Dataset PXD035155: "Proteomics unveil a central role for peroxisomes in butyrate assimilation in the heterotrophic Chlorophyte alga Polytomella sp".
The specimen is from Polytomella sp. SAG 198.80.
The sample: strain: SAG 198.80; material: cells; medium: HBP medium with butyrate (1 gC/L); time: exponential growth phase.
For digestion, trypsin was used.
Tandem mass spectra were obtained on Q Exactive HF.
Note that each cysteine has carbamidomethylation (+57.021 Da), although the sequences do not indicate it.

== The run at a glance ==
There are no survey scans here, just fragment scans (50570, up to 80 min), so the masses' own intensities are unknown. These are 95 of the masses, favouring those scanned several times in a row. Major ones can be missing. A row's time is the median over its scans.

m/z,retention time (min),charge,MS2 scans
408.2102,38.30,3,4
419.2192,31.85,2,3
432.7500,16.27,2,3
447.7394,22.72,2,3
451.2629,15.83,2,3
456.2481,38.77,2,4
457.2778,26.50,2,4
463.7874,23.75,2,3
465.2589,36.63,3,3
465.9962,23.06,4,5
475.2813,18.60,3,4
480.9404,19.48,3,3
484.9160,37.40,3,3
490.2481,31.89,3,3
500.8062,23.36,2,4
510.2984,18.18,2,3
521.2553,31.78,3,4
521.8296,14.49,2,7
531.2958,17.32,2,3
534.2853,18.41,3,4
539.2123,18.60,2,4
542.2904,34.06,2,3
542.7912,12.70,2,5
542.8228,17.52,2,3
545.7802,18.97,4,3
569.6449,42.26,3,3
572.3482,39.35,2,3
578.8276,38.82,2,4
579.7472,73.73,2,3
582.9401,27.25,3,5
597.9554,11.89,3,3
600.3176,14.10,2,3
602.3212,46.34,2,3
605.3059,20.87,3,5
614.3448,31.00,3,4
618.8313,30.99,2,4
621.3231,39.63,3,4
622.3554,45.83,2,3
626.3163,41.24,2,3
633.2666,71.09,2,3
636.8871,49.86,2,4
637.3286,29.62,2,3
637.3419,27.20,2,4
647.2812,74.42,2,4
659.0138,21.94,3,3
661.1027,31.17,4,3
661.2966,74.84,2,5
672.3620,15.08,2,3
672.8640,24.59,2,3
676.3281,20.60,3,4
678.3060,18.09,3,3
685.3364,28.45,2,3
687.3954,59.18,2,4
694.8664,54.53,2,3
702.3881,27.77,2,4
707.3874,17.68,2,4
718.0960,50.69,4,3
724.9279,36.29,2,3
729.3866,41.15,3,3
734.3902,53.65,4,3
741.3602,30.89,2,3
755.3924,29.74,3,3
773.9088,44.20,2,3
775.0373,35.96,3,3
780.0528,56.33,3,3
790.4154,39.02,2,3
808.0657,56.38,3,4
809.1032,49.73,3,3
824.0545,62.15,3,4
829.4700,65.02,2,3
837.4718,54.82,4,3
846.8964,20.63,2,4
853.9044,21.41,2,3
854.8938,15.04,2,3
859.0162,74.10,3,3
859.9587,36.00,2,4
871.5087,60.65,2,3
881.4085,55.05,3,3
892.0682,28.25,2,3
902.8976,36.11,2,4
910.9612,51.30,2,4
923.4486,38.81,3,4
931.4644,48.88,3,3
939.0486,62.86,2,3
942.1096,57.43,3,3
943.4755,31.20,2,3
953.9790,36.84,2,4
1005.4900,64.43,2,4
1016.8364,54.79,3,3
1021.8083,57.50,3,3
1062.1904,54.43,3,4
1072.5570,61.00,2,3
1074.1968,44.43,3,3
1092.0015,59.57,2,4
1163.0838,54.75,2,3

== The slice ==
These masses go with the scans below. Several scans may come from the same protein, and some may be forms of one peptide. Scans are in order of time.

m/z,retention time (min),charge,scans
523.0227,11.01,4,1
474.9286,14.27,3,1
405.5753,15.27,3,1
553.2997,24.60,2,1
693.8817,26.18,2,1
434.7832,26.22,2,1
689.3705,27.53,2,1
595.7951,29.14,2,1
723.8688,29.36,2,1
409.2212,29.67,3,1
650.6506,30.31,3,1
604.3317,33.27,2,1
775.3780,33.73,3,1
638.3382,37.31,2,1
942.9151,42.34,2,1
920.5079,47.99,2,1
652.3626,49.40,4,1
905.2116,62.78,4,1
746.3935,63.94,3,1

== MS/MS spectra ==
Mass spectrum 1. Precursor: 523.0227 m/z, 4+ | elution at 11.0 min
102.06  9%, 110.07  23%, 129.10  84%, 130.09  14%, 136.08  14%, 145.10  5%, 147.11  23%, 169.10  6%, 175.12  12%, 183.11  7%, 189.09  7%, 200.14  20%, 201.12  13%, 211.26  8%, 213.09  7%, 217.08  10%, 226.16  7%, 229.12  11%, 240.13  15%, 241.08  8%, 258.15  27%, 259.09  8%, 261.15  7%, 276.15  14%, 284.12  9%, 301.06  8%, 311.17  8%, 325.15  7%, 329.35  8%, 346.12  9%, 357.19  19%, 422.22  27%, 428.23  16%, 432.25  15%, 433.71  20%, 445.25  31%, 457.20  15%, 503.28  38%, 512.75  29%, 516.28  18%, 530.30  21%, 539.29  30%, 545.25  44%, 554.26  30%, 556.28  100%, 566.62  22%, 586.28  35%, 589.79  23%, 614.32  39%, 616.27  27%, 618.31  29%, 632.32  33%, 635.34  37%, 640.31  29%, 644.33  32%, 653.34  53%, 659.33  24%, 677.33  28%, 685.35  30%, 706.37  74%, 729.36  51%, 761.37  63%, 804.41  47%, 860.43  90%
Fragment annotation: -
ID: unknown

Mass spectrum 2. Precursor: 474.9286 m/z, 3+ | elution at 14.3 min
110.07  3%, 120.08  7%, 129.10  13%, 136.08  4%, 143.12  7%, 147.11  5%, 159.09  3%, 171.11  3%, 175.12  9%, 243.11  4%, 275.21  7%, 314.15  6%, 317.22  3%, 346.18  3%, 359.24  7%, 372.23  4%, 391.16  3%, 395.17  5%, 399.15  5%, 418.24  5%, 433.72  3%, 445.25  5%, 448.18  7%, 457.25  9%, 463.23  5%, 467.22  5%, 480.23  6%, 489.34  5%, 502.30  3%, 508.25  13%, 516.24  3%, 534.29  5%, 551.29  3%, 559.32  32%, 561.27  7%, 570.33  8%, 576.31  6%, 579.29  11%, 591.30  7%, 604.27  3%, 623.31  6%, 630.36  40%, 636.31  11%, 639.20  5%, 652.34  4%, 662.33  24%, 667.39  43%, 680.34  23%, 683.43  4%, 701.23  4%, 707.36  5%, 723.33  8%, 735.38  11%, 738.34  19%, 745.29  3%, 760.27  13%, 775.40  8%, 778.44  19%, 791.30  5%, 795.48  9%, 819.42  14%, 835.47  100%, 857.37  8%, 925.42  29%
Fragment annotation: y1 147.11, y3 317.22, y5 502.30, y6 559.32, y7 630.36, y8++ 372.23, b4 395.17, b5 508.25, b6 579.29, b7 680.34, y1-H2O 129.10, b7-H2O 662.33, a6 551.29, a7 652.34, internal AGN 243.11, internal AGNA 314.15, immonium H 110.07
ID: GEAHLATLAGNAAVK, 99%

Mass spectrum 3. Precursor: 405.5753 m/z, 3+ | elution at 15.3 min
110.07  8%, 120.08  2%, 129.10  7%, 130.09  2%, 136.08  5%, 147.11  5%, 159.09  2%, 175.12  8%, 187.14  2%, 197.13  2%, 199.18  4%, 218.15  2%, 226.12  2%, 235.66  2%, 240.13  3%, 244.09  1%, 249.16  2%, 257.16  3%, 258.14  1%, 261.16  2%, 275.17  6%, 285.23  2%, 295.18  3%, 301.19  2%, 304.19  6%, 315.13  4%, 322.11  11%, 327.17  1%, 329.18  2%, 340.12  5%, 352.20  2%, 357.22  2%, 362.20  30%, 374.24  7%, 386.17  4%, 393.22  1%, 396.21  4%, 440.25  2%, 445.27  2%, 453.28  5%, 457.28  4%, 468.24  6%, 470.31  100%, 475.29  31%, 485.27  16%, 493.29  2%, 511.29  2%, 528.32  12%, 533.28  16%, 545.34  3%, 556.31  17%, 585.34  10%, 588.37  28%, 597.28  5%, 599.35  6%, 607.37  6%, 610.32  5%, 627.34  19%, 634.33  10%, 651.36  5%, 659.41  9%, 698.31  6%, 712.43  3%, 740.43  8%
Fragment annotation: y1 147.11, y2 218.15, y3 275.17, y4 362.20, y5 475.29, y6 588.37, y7 659.41, b3 357.22, b4 485.27, b5 556.31, b6 627.34, b7 740.43, y1-H2O 129.10, y1-NH3 130.09, y3-H2O 257.16, y3-NH3 258.14, y5-H2O 457.28, y8-H2O 712.43, b4-NH3 468.24, b6-NH3 610.32, a5 528.32, a6 599.35, internal DQA 315.13, internal LSGA 329.18, internal DQAA 386.17
ID: KIDQAALLSGAK, 99%

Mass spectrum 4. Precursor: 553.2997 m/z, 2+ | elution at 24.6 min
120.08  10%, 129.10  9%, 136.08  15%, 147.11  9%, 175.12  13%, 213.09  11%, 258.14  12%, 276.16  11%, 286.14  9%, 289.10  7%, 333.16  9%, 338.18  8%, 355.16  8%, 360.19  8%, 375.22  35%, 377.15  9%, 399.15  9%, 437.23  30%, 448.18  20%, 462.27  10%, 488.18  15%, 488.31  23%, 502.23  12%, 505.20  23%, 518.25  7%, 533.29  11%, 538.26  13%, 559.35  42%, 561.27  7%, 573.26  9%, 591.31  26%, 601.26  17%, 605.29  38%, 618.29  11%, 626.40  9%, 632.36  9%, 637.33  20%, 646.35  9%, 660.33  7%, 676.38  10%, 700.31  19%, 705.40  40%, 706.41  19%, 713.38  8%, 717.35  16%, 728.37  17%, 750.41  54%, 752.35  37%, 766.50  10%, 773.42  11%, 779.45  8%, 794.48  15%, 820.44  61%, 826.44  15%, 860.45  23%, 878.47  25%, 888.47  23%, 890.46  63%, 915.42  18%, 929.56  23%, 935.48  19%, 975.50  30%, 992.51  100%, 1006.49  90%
Fragment annotation: y1 147.11, y2 276.16, y3 375.22, y4 488.31, y5 559.35, y6 706.41, y8 935.48, y9 992.51, b3 286.14, b6 618.29, y1-H2O 129.10, b6-NH3 601.26, a3 258.14, internal NFA 333.16, internal DNF 377.15, internal DNFA 448.18, immonium F 120.08
ID: LGDNFAIVEK, 99%

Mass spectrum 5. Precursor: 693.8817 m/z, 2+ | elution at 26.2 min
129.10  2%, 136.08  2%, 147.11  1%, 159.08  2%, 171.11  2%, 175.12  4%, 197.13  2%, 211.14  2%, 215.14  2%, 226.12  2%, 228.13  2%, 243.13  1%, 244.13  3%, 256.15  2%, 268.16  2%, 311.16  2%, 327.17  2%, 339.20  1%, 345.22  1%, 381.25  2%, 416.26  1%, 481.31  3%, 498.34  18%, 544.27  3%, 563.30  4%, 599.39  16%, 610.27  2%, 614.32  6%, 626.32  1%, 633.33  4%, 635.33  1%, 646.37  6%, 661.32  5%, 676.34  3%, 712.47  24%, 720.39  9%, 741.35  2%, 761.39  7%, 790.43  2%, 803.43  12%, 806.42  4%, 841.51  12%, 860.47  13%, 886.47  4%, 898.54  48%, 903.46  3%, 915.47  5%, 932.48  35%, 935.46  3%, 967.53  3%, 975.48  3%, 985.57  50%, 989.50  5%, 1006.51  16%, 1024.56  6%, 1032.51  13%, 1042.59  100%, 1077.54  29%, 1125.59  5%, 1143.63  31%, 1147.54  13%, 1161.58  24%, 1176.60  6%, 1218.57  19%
Fragment annotation: y1 175.12, y4 498.34, y5 599.39, y6 712.47, y7 841.51, y8 898.54, y9 985.57, y10 1042.59, y11 1143.63, y4-NH3 481.31, b3-H2O 226.12, b4-H2O 327.17, internal LT-H2O 197.13, internal PL 211.14, internal LT 215.14, internal EL 243.13
ID: AATTGSGELTPLIR, 99%

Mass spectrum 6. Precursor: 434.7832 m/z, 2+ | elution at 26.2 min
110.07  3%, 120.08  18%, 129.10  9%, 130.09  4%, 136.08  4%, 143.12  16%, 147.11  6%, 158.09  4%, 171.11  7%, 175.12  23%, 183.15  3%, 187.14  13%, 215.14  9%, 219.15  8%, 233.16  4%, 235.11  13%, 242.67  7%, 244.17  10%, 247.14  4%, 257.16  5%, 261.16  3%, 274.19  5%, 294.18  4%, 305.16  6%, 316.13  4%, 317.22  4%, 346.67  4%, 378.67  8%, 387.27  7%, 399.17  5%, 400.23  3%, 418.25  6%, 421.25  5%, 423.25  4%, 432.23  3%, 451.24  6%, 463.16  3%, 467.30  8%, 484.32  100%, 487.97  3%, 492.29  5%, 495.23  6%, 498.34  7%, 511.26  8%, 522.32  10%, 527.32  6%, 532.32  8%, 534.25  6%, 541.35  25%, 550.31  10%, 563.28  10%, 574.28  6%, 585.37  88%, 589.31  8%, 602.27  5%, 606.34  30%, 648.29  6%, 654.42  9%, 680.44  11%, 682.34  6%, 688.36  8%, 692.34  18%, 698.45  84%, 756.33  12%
Fragment annotation: y1 175.12, y2 274.19, y3 387.27, y4 484.32, y4++ 242.67, y5 585.37, y6 698.45, b2 171.11, y1-NH3 158.09, y2-NH3 257.16, y4-NH3 467.30, y6-H2O 680.44, a2 143.12, internal IT-CO 187.14, internal IT 215.14
ID: GLITPIVR, 99%

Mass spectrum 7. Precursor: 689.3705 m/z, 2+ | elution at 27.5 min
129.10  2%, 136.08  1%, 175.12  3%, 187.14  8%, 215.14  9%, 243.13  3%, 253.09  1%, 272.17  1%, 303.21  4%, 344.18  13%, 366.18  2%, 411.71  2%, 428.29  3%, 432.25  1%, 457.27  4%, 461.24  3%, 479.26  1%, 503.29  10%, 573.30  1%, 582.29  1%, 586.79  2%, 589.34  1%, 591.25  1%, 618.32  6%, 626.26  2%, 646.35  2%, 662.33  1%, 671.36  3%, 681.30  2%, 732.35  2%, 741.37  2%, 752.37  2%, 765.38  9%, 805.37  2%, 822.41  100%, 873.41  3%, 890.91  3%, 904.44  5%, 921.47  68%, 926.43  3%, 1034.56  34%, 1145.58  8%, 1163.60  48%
Fragment annotation: y1 175.12, y2 303.21, y3 432.25, y4 503.29, y5 618.32, y6 765.38, y7 822.41, y7++ 411.71, y8 921.47, y8++ 461.24, y9 1034.56, y10 1163.60, b2 215.14, b3 344.18, b4 457.27, y7-NH3 805.37, y8-NH3 904.44, y10-H2O 1145.58, y10-H2O++ 573.30, a2 187.14, internal LE 243.13
ID: TLELVGFDAEKR, 99%

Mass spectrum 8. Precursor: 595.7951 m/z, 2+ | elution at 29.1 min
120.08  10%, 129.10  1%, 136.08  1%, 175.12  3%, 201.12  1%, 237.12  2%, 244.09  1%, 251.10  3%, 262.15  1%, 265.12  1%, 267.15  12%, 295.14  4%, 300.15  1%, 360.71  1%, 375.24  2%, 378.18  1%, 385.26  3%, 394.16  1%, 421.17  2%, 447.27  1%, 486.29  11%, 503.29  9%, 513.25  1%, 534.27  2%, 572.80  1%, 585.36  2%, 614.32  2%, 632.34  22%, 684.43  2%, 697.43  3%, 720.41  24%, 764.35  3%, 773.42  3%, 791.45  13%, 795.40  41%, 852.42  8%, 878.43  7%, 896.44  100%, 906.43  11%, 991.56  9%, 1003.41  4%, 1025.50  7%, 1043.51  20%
Fragment annotation: y1 175.12, y2 262.15, y3 375.24, y4 503.29, y5 632.34, y6 795.40, y7 896.44, y8 1043.51, b2 295.14, y5-H2O 614.32, y7-H2O 878.43, y8-H2O 1025.50, y8-H2O++ 513.25, b3-H2O 378.18, a2 267.15, internal LS 201.12, internal TY-CO 237.12, internal TY 265.12, internal TYE 394.16, internal YEQ 421.17, immonium F 120.08, immonium Y 136.08
ID: FFTYEQLSR, 99%

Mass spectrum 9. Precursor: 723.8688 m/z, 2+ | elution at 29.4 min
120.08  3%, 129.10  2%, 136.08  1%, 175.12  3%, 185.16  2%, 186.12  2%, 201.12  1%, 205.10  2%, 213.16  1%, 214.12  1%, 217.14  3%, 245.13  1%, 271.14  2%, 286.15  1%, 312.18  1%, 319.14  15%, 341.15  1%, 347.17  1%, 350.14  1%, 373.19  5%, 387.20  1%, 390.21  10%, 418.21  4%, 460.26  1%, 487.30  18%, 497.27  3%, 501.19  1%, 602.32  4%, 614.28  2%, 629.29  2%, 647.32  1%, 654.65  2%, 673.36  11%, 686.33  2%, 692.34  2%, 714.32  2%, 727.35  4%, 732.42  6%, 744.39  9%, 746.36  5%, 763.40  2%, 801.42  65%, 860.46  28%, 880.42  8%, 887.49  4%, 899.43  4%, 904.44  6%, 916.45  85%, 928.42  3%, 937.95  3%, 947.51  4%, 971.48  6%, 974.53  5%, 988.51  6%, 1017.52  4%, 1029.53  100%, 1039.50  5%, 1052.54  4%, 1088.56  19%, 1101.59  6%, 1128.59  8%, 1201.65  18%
Fragment annotation: y1 175.12, y4 487.30, y5 602.32, y6 673.36, y8 801.42, y9 916.45, y10 1029.53, y11 1128.59, b2 205.10, b3 319.14, b4 418.21, y2-NH3 286.15, y9-NH3 899.43, b6-NH3 629.29, a4 390.21, internal VI-CO 185.16, internal NV-CO 186.12, internal VI 213.16, internal NV 214.12, internal GNV 271.14, immonium F 120.08
ID: FGNVIDGAADAIQR, 99%

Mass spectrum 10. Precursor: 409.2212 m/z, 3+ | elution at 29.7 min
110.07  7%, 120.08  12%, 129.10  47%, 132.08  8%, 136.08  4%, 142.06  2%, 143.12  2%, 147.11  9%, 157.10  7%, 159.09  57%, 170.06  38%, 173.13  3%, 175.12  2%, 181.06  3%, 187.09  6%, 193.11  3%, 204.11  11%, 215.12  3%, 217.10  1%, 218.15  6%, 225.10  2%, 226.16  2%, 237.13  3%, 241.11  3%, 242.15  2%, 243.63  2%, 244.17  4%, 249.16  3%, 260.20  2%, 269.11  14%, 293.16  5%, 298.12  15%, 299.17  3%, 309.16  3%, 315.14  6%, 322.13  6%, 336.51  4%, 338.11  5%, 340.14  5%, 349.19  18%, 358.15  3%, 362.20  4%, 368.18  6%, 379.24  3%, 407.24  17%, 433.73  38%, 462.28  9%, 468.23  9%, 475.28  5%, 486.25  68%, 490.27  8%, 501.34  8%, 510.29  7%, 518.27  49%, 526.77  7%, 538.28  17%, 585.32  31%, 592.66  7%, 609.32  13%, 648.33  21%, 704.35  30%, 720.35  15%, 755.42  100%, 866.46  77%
Fragment annotation: y1 147.11, y2 218.15, y3 349.19, y4 486.25, y4++ 243.63, y5 585.32, y5++ 293.16, y7 755.42, b2 157.10, y8-NH3 866.46, y8-NH3++ 433.73, y9-NH3++ 526.77, a2 129.10, internal VH 237.13, internal HM-CO 241.11, internal HM 269.11, internal WQ 315.14, internal HMA 340.14, internal GLVH 407.24, immonium H 110.07, immonium W 159.09
ID: GVWQGLVHMAK, 99%

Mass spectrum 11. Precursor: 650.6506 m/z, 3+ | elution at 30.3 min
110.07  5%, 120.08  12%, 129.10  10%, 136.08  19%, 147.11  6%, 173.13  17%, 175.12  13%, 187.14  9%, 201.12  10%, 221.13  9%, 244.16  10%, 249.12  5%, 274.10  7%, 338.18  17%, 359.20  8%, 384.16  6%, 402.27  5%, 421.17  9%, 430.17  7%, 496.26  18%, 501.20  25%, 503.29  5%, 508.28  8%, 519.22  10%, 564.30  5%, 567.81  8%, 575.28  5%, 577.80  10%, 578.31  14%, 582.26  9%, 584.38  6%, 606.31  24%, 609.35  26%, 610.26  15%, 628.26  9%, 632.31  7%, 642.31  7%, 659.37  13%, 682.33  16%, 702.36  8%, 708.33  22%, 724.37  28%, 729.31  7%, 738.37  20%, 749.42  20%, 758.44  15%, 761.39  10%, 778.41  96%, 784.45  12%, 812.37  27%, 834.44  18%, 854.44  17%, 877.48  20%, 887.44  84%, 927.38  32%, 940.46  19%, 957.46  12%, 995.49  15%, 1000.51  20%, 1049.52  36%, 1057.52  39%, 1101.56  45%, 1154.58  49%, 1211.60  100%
Fragment annotation: y1 175.12, y3 359.20, y4 496.26, y5 609.35, y6 724.37, y7 887.44, y8 1000.51, y9 1057.52, y10 1154.58, y10++ 577.80, y11 1211.60, y11++ 606.31, b3 384.16, internal IHS 338.18, immonium H 110.07, immonium Y 136.08
ID: YGYANGIGPGLYDIHSPR, 90%

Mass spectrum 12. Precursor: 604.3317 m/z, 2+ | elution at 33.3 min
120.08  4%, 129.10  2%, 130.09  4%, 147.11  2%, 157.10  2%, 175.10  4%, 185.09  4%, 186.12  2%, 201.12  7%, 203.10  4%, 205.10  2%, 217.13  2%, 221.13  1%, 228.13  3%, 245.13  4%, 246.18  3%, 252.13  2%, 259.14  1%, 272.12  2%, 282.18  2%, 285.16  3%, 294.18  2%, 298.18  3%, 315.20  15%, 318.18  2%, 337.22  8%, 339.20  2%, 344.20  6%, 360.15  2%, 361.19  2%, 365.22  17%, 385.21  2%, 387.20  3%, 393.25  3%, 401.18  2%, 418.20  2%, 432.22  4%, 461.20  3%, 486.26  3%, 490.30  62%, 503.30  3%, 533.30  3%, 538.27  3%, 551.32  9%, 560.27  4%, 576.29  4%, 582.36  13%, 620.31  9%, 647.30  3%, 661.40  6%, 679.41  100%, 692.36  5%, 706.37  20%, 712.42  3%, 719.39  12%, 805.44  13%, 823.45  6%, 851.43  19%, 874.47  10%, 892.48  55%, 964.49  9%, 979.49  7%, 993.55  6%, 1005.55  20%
Fragment annotation: y1 147.11, y2 246.18, y3 393.25, y4 490.30, y6 706.37, y7 805.44, y8 892.48, y9 1005.55, b2 203.10, y1-H2O 129.10, y1-NH3 130.09, y8-H2O 874.47, b2-H2O 185.09, b3-H2O 298.18, b4-H2O 385.21, a2 175.10, internal PFV 344.20, internal DPF 360.15, internal TDPF 461.20, immonium F 120.08
ID: TTLSVTDPFVK, 99%

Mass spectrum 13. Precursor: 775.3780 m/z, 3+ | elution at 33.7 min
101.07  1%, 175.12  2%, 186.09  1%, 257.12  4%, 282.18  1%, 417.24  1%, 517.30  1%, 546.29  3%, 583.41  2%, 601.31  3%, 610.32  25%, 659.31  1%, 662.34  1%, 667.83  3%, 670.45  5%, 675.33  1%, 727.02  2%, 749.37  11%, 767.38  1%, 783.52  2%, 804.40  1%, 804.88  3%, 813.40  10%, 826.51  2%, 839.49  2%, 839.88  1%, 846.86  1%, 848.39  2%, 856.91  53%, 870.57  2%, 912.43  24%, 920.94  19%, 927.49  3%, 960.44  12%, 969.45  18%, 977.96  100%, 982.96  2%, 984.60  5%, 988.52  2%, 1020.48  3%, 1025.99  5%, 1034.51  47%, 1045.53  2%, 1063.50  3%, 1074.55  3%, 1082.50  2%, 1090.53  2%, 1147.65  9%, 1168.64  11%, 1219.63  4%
Fragment annotation: y1 175.12, y3 417.24, y4 546.29, y5 675.33, y9 1219.63, y9++ 610.32, y10++ 667.83, y11++ 749.37, y12++ 813.40, y13++ 856.91, y14++ 920.94, y15++ 977.96, y16++ 1034.51, b3 257.12, y7-NH3 927.49, y8-NH3 1074.55, y9-H2O++ 601.31, y12-NH3++ 804.88, y13-NH3++ 848.39, y14-NH3++ 912.43, y15-NH3++ 969.45, y16-NH3++ 1025.99, a2 101.07, internal GQ 186.09
ID: AGQINQSQYDQFLREEIER, 99%

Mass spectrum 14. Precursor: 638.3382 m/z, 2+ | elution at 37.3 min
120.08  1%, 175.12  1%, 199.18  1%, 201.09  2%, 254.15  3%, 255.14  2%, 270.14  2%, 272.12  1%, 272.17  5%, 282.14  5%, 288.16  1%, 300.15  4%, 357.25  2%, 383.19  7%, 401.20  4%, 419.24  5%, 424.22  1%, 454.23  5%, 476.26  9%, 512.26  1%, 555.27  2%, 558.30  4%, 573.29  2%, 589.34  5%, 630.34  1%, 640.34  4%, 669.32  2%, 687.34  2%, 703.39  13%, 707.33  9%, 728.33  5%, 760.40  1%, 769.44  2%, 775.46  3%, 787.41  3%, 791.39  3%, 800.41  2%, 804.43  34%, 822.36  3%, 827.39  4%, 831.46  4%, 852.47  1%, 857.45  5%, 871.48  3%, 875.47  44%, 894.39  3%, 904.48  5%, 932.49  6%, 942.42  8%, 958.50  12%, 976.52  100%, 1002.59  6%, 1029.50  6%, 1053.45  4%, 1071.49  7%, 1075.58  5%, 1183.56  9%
Fragment annotation: y1 175.12, y2 272.17, y3 419.24, y4 476.26, y5 589.34, y6 703.39, y7 804.43, y8 875.47, y9 976.52, y10 1075.58, b2 201.09, b3 300.15, b4 401.20, b8 800.41, y2-NH3 255.14, y7-NH3 787.41, y9-H2O 958.50, b3-H2O 282.14, b4-H2O 383.19, b5-H2O 454.23, b6-H2O 555.27, b7-H2O 669.32, internal SVT-H2O 270.14, internal SVT 288.16, immonium F 120.08
ID: (+42.01)-ASVTATNLGFPR, 99%
Probably mixed in: KQGMLPLTFADPADYNK, charge 3, m/z 636.99; its peaks: y3 424.22, b5 558.30, y6 707.33, y7 822.36

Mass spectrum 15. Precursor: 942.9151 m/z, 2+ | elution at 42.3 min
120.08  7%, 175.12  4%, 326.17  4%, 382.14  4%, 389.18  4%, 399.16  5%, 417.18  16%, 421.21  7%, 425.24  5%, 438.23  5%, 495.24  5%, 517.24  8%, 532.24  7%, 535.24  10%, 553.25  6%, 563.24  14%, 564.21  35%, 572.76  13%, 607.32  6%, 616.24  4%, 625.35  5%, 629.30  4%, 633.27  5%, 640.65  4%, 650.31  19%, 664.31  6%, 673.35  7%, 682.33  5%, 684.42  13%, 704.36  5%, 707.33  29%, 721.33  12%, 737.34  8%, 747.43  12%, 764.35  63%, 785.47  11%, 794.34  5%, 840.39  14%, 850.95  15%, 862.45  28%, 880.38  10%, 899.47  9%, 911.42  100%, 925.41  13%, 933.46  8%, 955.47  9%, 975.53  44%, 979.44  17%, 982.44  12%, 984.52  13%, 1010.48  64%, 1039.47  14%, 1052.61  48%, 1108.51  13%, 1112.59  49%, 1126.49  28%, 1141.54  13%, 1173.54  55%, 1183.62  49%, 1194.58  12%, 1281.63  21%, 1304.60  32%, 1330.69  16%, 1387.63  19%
Fragment annotation: y3 438.23, y4 553.25, y5 650.31, y6 707.33, y7 764.35, y8 911.42, y9 1010.48, y10 1173.54, y11 1304.60, y3-NH3 421.21, y4-H2O 535.24, y12-CH4SO 1387.63, b4-NH3 417.18, b5-CH4SO 517.24, b5-NH3 564.21, internal SFM(+15.99) 382.14, immonium F 120.08
ID: QASFM(+15.99)MYVFGGPDQYK, 75%

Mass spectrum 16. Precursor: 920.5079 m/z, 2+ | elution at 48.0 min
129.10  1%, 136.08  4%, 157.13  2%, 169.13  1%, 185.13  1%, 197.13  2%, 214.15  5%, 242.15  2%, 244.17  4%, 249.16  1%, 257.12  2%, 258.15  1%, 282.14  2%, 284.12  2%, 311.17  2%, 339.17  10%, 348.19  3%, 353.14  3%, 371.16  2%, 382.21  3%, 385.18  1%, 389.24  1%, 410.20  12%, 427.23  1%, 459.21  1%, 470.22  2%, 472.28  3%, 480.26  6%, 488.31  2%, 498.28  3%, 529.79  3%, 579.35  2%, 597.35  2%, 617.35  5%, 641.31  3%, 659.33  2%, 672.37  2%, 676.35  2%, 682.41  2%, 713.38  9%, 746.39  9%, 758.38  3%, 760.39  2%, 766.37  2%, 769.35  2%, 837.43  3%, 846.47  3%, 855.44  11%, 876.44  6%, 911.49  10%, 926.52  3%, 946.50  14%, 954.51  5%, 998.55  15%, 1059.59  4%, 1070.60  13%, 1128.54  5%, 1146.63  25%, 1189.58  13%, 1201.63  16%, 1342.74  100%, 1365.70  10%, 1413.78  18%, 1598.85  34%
Fragment annotation: y3 389.24, y4 488.31, y5 617.35, y6 746.39, y8 946.50, y9 1059.59, y10 1146.63, y12 1342.74, y13 1413.78, y16 1598.85, b2 242.15, b5 427.23, y1-H2O 129.10, y2-H2O 258.15, b3-NH3 282.14, b4-NH3 339.17, b5-NH3 410.20, b6-H2O 480.26, a2 214.15, p-H2O++ 911.49, internal PV-CO 169.13, internal PV 197.13, internal GGAA 257.12, internal TVEE 459.21
ID: QIGGAAPVSLTVEEVLEK, 99%

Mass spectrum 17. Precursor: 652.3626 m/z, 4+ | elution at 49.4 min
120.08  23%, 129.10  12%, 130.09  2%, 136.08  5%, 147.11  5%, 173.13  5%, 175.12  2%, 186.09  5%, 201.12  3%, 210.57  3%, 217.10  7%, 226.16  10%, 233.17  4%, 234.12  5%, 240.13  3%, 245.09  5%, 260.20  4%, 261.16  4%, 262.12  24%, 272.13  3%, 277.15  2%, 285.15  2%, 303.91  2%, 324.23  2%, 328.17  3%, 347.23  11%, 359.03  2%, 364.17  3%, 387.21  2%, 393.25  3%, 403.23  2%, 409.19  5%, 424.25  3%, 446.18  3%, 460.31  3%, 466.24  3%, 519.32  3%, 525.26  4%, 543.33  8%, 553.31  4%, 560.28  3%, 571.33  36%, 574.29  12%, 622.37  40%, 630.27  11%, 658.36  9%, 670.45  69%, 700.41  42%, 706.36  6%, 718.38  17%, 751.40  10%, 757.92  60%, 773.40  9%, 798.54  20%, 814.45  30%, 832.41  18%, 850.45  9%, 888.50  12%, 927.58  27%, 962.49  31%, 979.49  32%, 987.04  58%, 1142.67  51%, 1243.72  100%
Fragment annotation: y1 147.11, y2 260.20, y3 347.23, y4 460.31, y6 670.45, y7 798.54, y8 927.58, y10 1142.67, y11 1243.72, y11++ 622.37, y13++ 700.41, y14++ 757.92, y18++ 987.04, y18+++ 658.36, b2 262.12, b3 409.19, b8 979.49, y1-H2O 129.10, y1-NH3 130.09, y9-H2O++ 519.32, b2-NH3 245.09, b8-NH3 962.49, a2 234.12, internal VT-CO 173.13, internal VT 201.12, internal PK 226.16, internal FL-CO 233.17, internal FL 261.16, internal DGV 272.13, internal PLL 324.23, internal TSQE 446.18, internal PTFLD 574.29, immonium F 120.08
ID: FNFPKPTFLDGVTSQEKPLLSLK, 99%

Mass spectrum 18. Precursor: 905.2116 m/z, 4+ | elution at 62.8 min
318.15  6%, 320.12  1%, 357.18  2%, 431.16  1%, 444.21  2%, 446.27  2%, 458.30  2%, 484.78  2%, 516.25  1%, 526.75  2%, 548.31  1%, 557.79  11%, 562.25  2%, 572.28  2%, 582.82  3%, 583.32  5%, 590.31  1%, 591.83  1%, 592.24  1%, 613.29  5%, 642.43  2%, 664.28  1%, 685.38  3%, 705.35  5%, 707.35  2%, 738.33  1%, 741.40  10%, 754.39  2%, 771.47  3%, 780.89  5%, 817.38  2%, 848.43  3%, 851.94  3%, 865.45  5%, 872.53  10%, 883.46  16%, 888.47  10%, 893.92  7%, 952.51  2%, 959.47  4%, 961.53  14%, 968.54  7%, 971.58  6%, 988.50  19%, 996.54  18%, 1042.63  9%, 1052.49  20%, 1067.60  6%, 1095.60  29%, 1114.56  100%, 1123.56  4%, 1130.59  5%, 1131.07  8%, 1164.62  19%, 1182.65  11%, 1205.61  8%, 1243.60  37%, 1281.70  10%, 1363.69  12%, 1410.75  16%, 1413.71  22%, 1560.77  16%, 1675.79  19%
Fragment annotation: y4 446.27, y5 583.32, y7 741.40, y8 888.47, y10 1114.56, y10++ 557.79, y11 1243.60, y13 1413.71, y13++ 707.35, y14 1560.77, y14++ 780.89, y15 1675.79, b6 572.28, b9 883.46, b10 996.54, b11 1095.60, b11++ 548.31, b12 1182.65, b12++ 591.83, b13 1281.70, b14 1410.75, y11-H2O++ 613.29, y16-NH3++ 893.92, b9-H2O 865.45, b12-H2O 1164.62, b12-H2O++ 582.82, a10 968.54, internal DFG 320.12, internal VEQ 357.18
ID: GESAARPLTIVSVEQYLQDFGLEPEFGTHSAIR, 99%

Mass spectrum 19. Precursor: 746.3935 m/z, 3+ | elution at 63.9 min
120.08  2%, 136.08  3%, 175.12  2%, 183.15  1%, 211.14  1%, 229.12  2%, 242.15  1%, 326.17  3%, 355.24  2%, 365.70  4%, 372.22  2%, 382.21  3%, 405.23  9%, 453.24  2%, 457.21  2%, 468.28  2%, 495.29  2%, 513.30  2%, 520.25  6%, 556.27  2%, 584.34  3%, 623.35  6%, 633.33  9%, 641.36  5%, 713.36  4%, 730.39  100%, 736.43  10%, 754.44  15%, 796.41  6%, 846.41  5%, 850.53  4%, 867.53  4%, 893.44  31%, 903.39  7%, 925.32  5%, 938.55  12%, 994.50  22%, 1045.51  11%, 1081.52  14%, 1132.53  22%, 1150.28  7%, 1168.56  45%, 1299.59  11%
Fragment annotation: y1 175.12, y3 405.23, y4 520.25, y5 633.33, y6 730.39, y6++ 365.70, y7 893.44, y8 994.50, y9 1081.52, y10 1168.56, y11 1299.59, b6 513.30, b7 584.34, b8 641.36, b9 754.44, b10 867.53, b11 938.55, y6-NH3 713.36, b5-H2O 382.21, b6-H2O 495.29, b8-H2O 623.35, b9-H2O 736.43, internal PL-CO 183.15, internal PL 211.14, internal LD 229.12, internal GAI 242.15, internal PLD 326.17, internal PLDM 457.21, immonium Y 136.08
ID: LGTGAIAGIIAMSSTYPLDMVR, 99%

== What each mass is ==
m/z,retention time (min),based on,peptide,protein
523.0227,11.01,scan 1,not assigned,-
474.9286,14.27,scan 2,GEAHLATLAGNAAVK,5-methyltetrahydropteroyltriglutamate--homocysteine S-methyltransferase (A0A7S0UVU7)
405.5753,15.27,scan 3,KIDQAALLSGAK,5-methyltetrahydropteroyltriglutamate--homocysteine S-methyltransferase (A0A7S0UVU7)
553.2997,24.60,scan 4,LGDNFAIVEK,5-methyltetrahydropteroyltriglutamate--homocysteine S-methyltransferase (A0A7S0UVU7)
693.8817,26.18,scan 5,AATTGSGELTPLIR,Mitochondrial carrier protein (A0A7S0YN92)
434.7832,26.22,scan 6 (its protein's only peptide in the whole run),GLITPIVR,2-oxoacid dehydrogenase acyltransferase catalytic domain-containing protein (A0A7S0VF04) (rests on one peptide)
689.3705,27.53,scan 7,TLELVGFDAEKR,ABC transporter domain-containing protein (A0A7S0US55)
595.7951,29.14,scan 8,FFTYEQLSR,Mitochondrial carrier protein (A0A7S0YN92)
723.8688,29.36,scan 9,FGNVIDGAADAIQR,Tim44-like domain-containing protein (A0A7S0UX04)
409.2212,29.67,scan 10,GVWQGLVHMAK,Mitochondrial carrier protein (A0A7S0YN92)
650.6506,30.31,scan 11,YGYANGIGPGLYDIHSPR,5-methyltetrahydropteroyltriglutamate--homocysteine S-methyltransferase (A0A7S0UVU7)
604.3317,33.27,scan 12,TTLSVTDPFVK,ABC transporter domain-containing protein (A0A7S0US55)
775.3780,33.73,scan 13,AGQINQSQYDQFLREEIER,5-methyltetrahydropteroyltriglutamate--homocysteine S-methyltransferase (A0A7S0UVU7)
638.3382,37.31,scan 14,(+42.01)-ASVTATNLGFPR,5-methyltetrahydropteroyltriglutamate--homocysteine S-methyltransferase (A0A7S0UVU7)
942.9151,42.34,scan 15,QASFM(+15.99)MYVFGGPDQYK (uncertain),-
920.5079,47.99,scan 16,QIGGAAPVSLTVEEVLEK,ABC transporter domain-containing protein (A0A7S0US55)
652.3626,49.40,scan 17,FNFPKPTFLDGVTSQEKPLLSLK,ABC transporter domain-containing protein (A0A7S0US55)
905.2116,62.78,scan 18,GESAARPLTIVSVEQYLQDFGLEPEFGTHSAIR,ABC transporter domain-containing protein (A0A7S0US55)
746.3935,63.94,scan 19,LGTGAIAGIIAMSSTYPLDMVR,Mitochondrial carrier protein (A0A7S0YN92)

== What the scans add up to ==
- Scans 2, 3, 4, 11, 13 and 14: 6 peptides of 5-methyltetrahydropteroyltriglutamate--homocysteine S-methyltransferase (PPAR00522_LOCUS6265, A0A7S0UVU7, Polytomella parva). These scans cover residues 2-13, 31-42, 258-267, 483-501, 716-733 and 794-808 of its 828 residues.
- Scans 5, 8, 10 and 19: 4 peptides of Mitochondrial carrier protein (PPAR00522_LOCUS17416, A0A7S0YN92, Polytomella parva). These scans cover residues 72-82, 108-116 and 123-158 of its 338 residues.
- Scans 7, 12, 16, 17 and 18: 5 peptides of ABC transporter domain-containing protein (PPAR00522_LOCUS4191, A0A7S0US55, Polytomella parva). These scans cover residues 12-22, 42-59, 227-238, 351-373 and 558-590 of its 680 residues.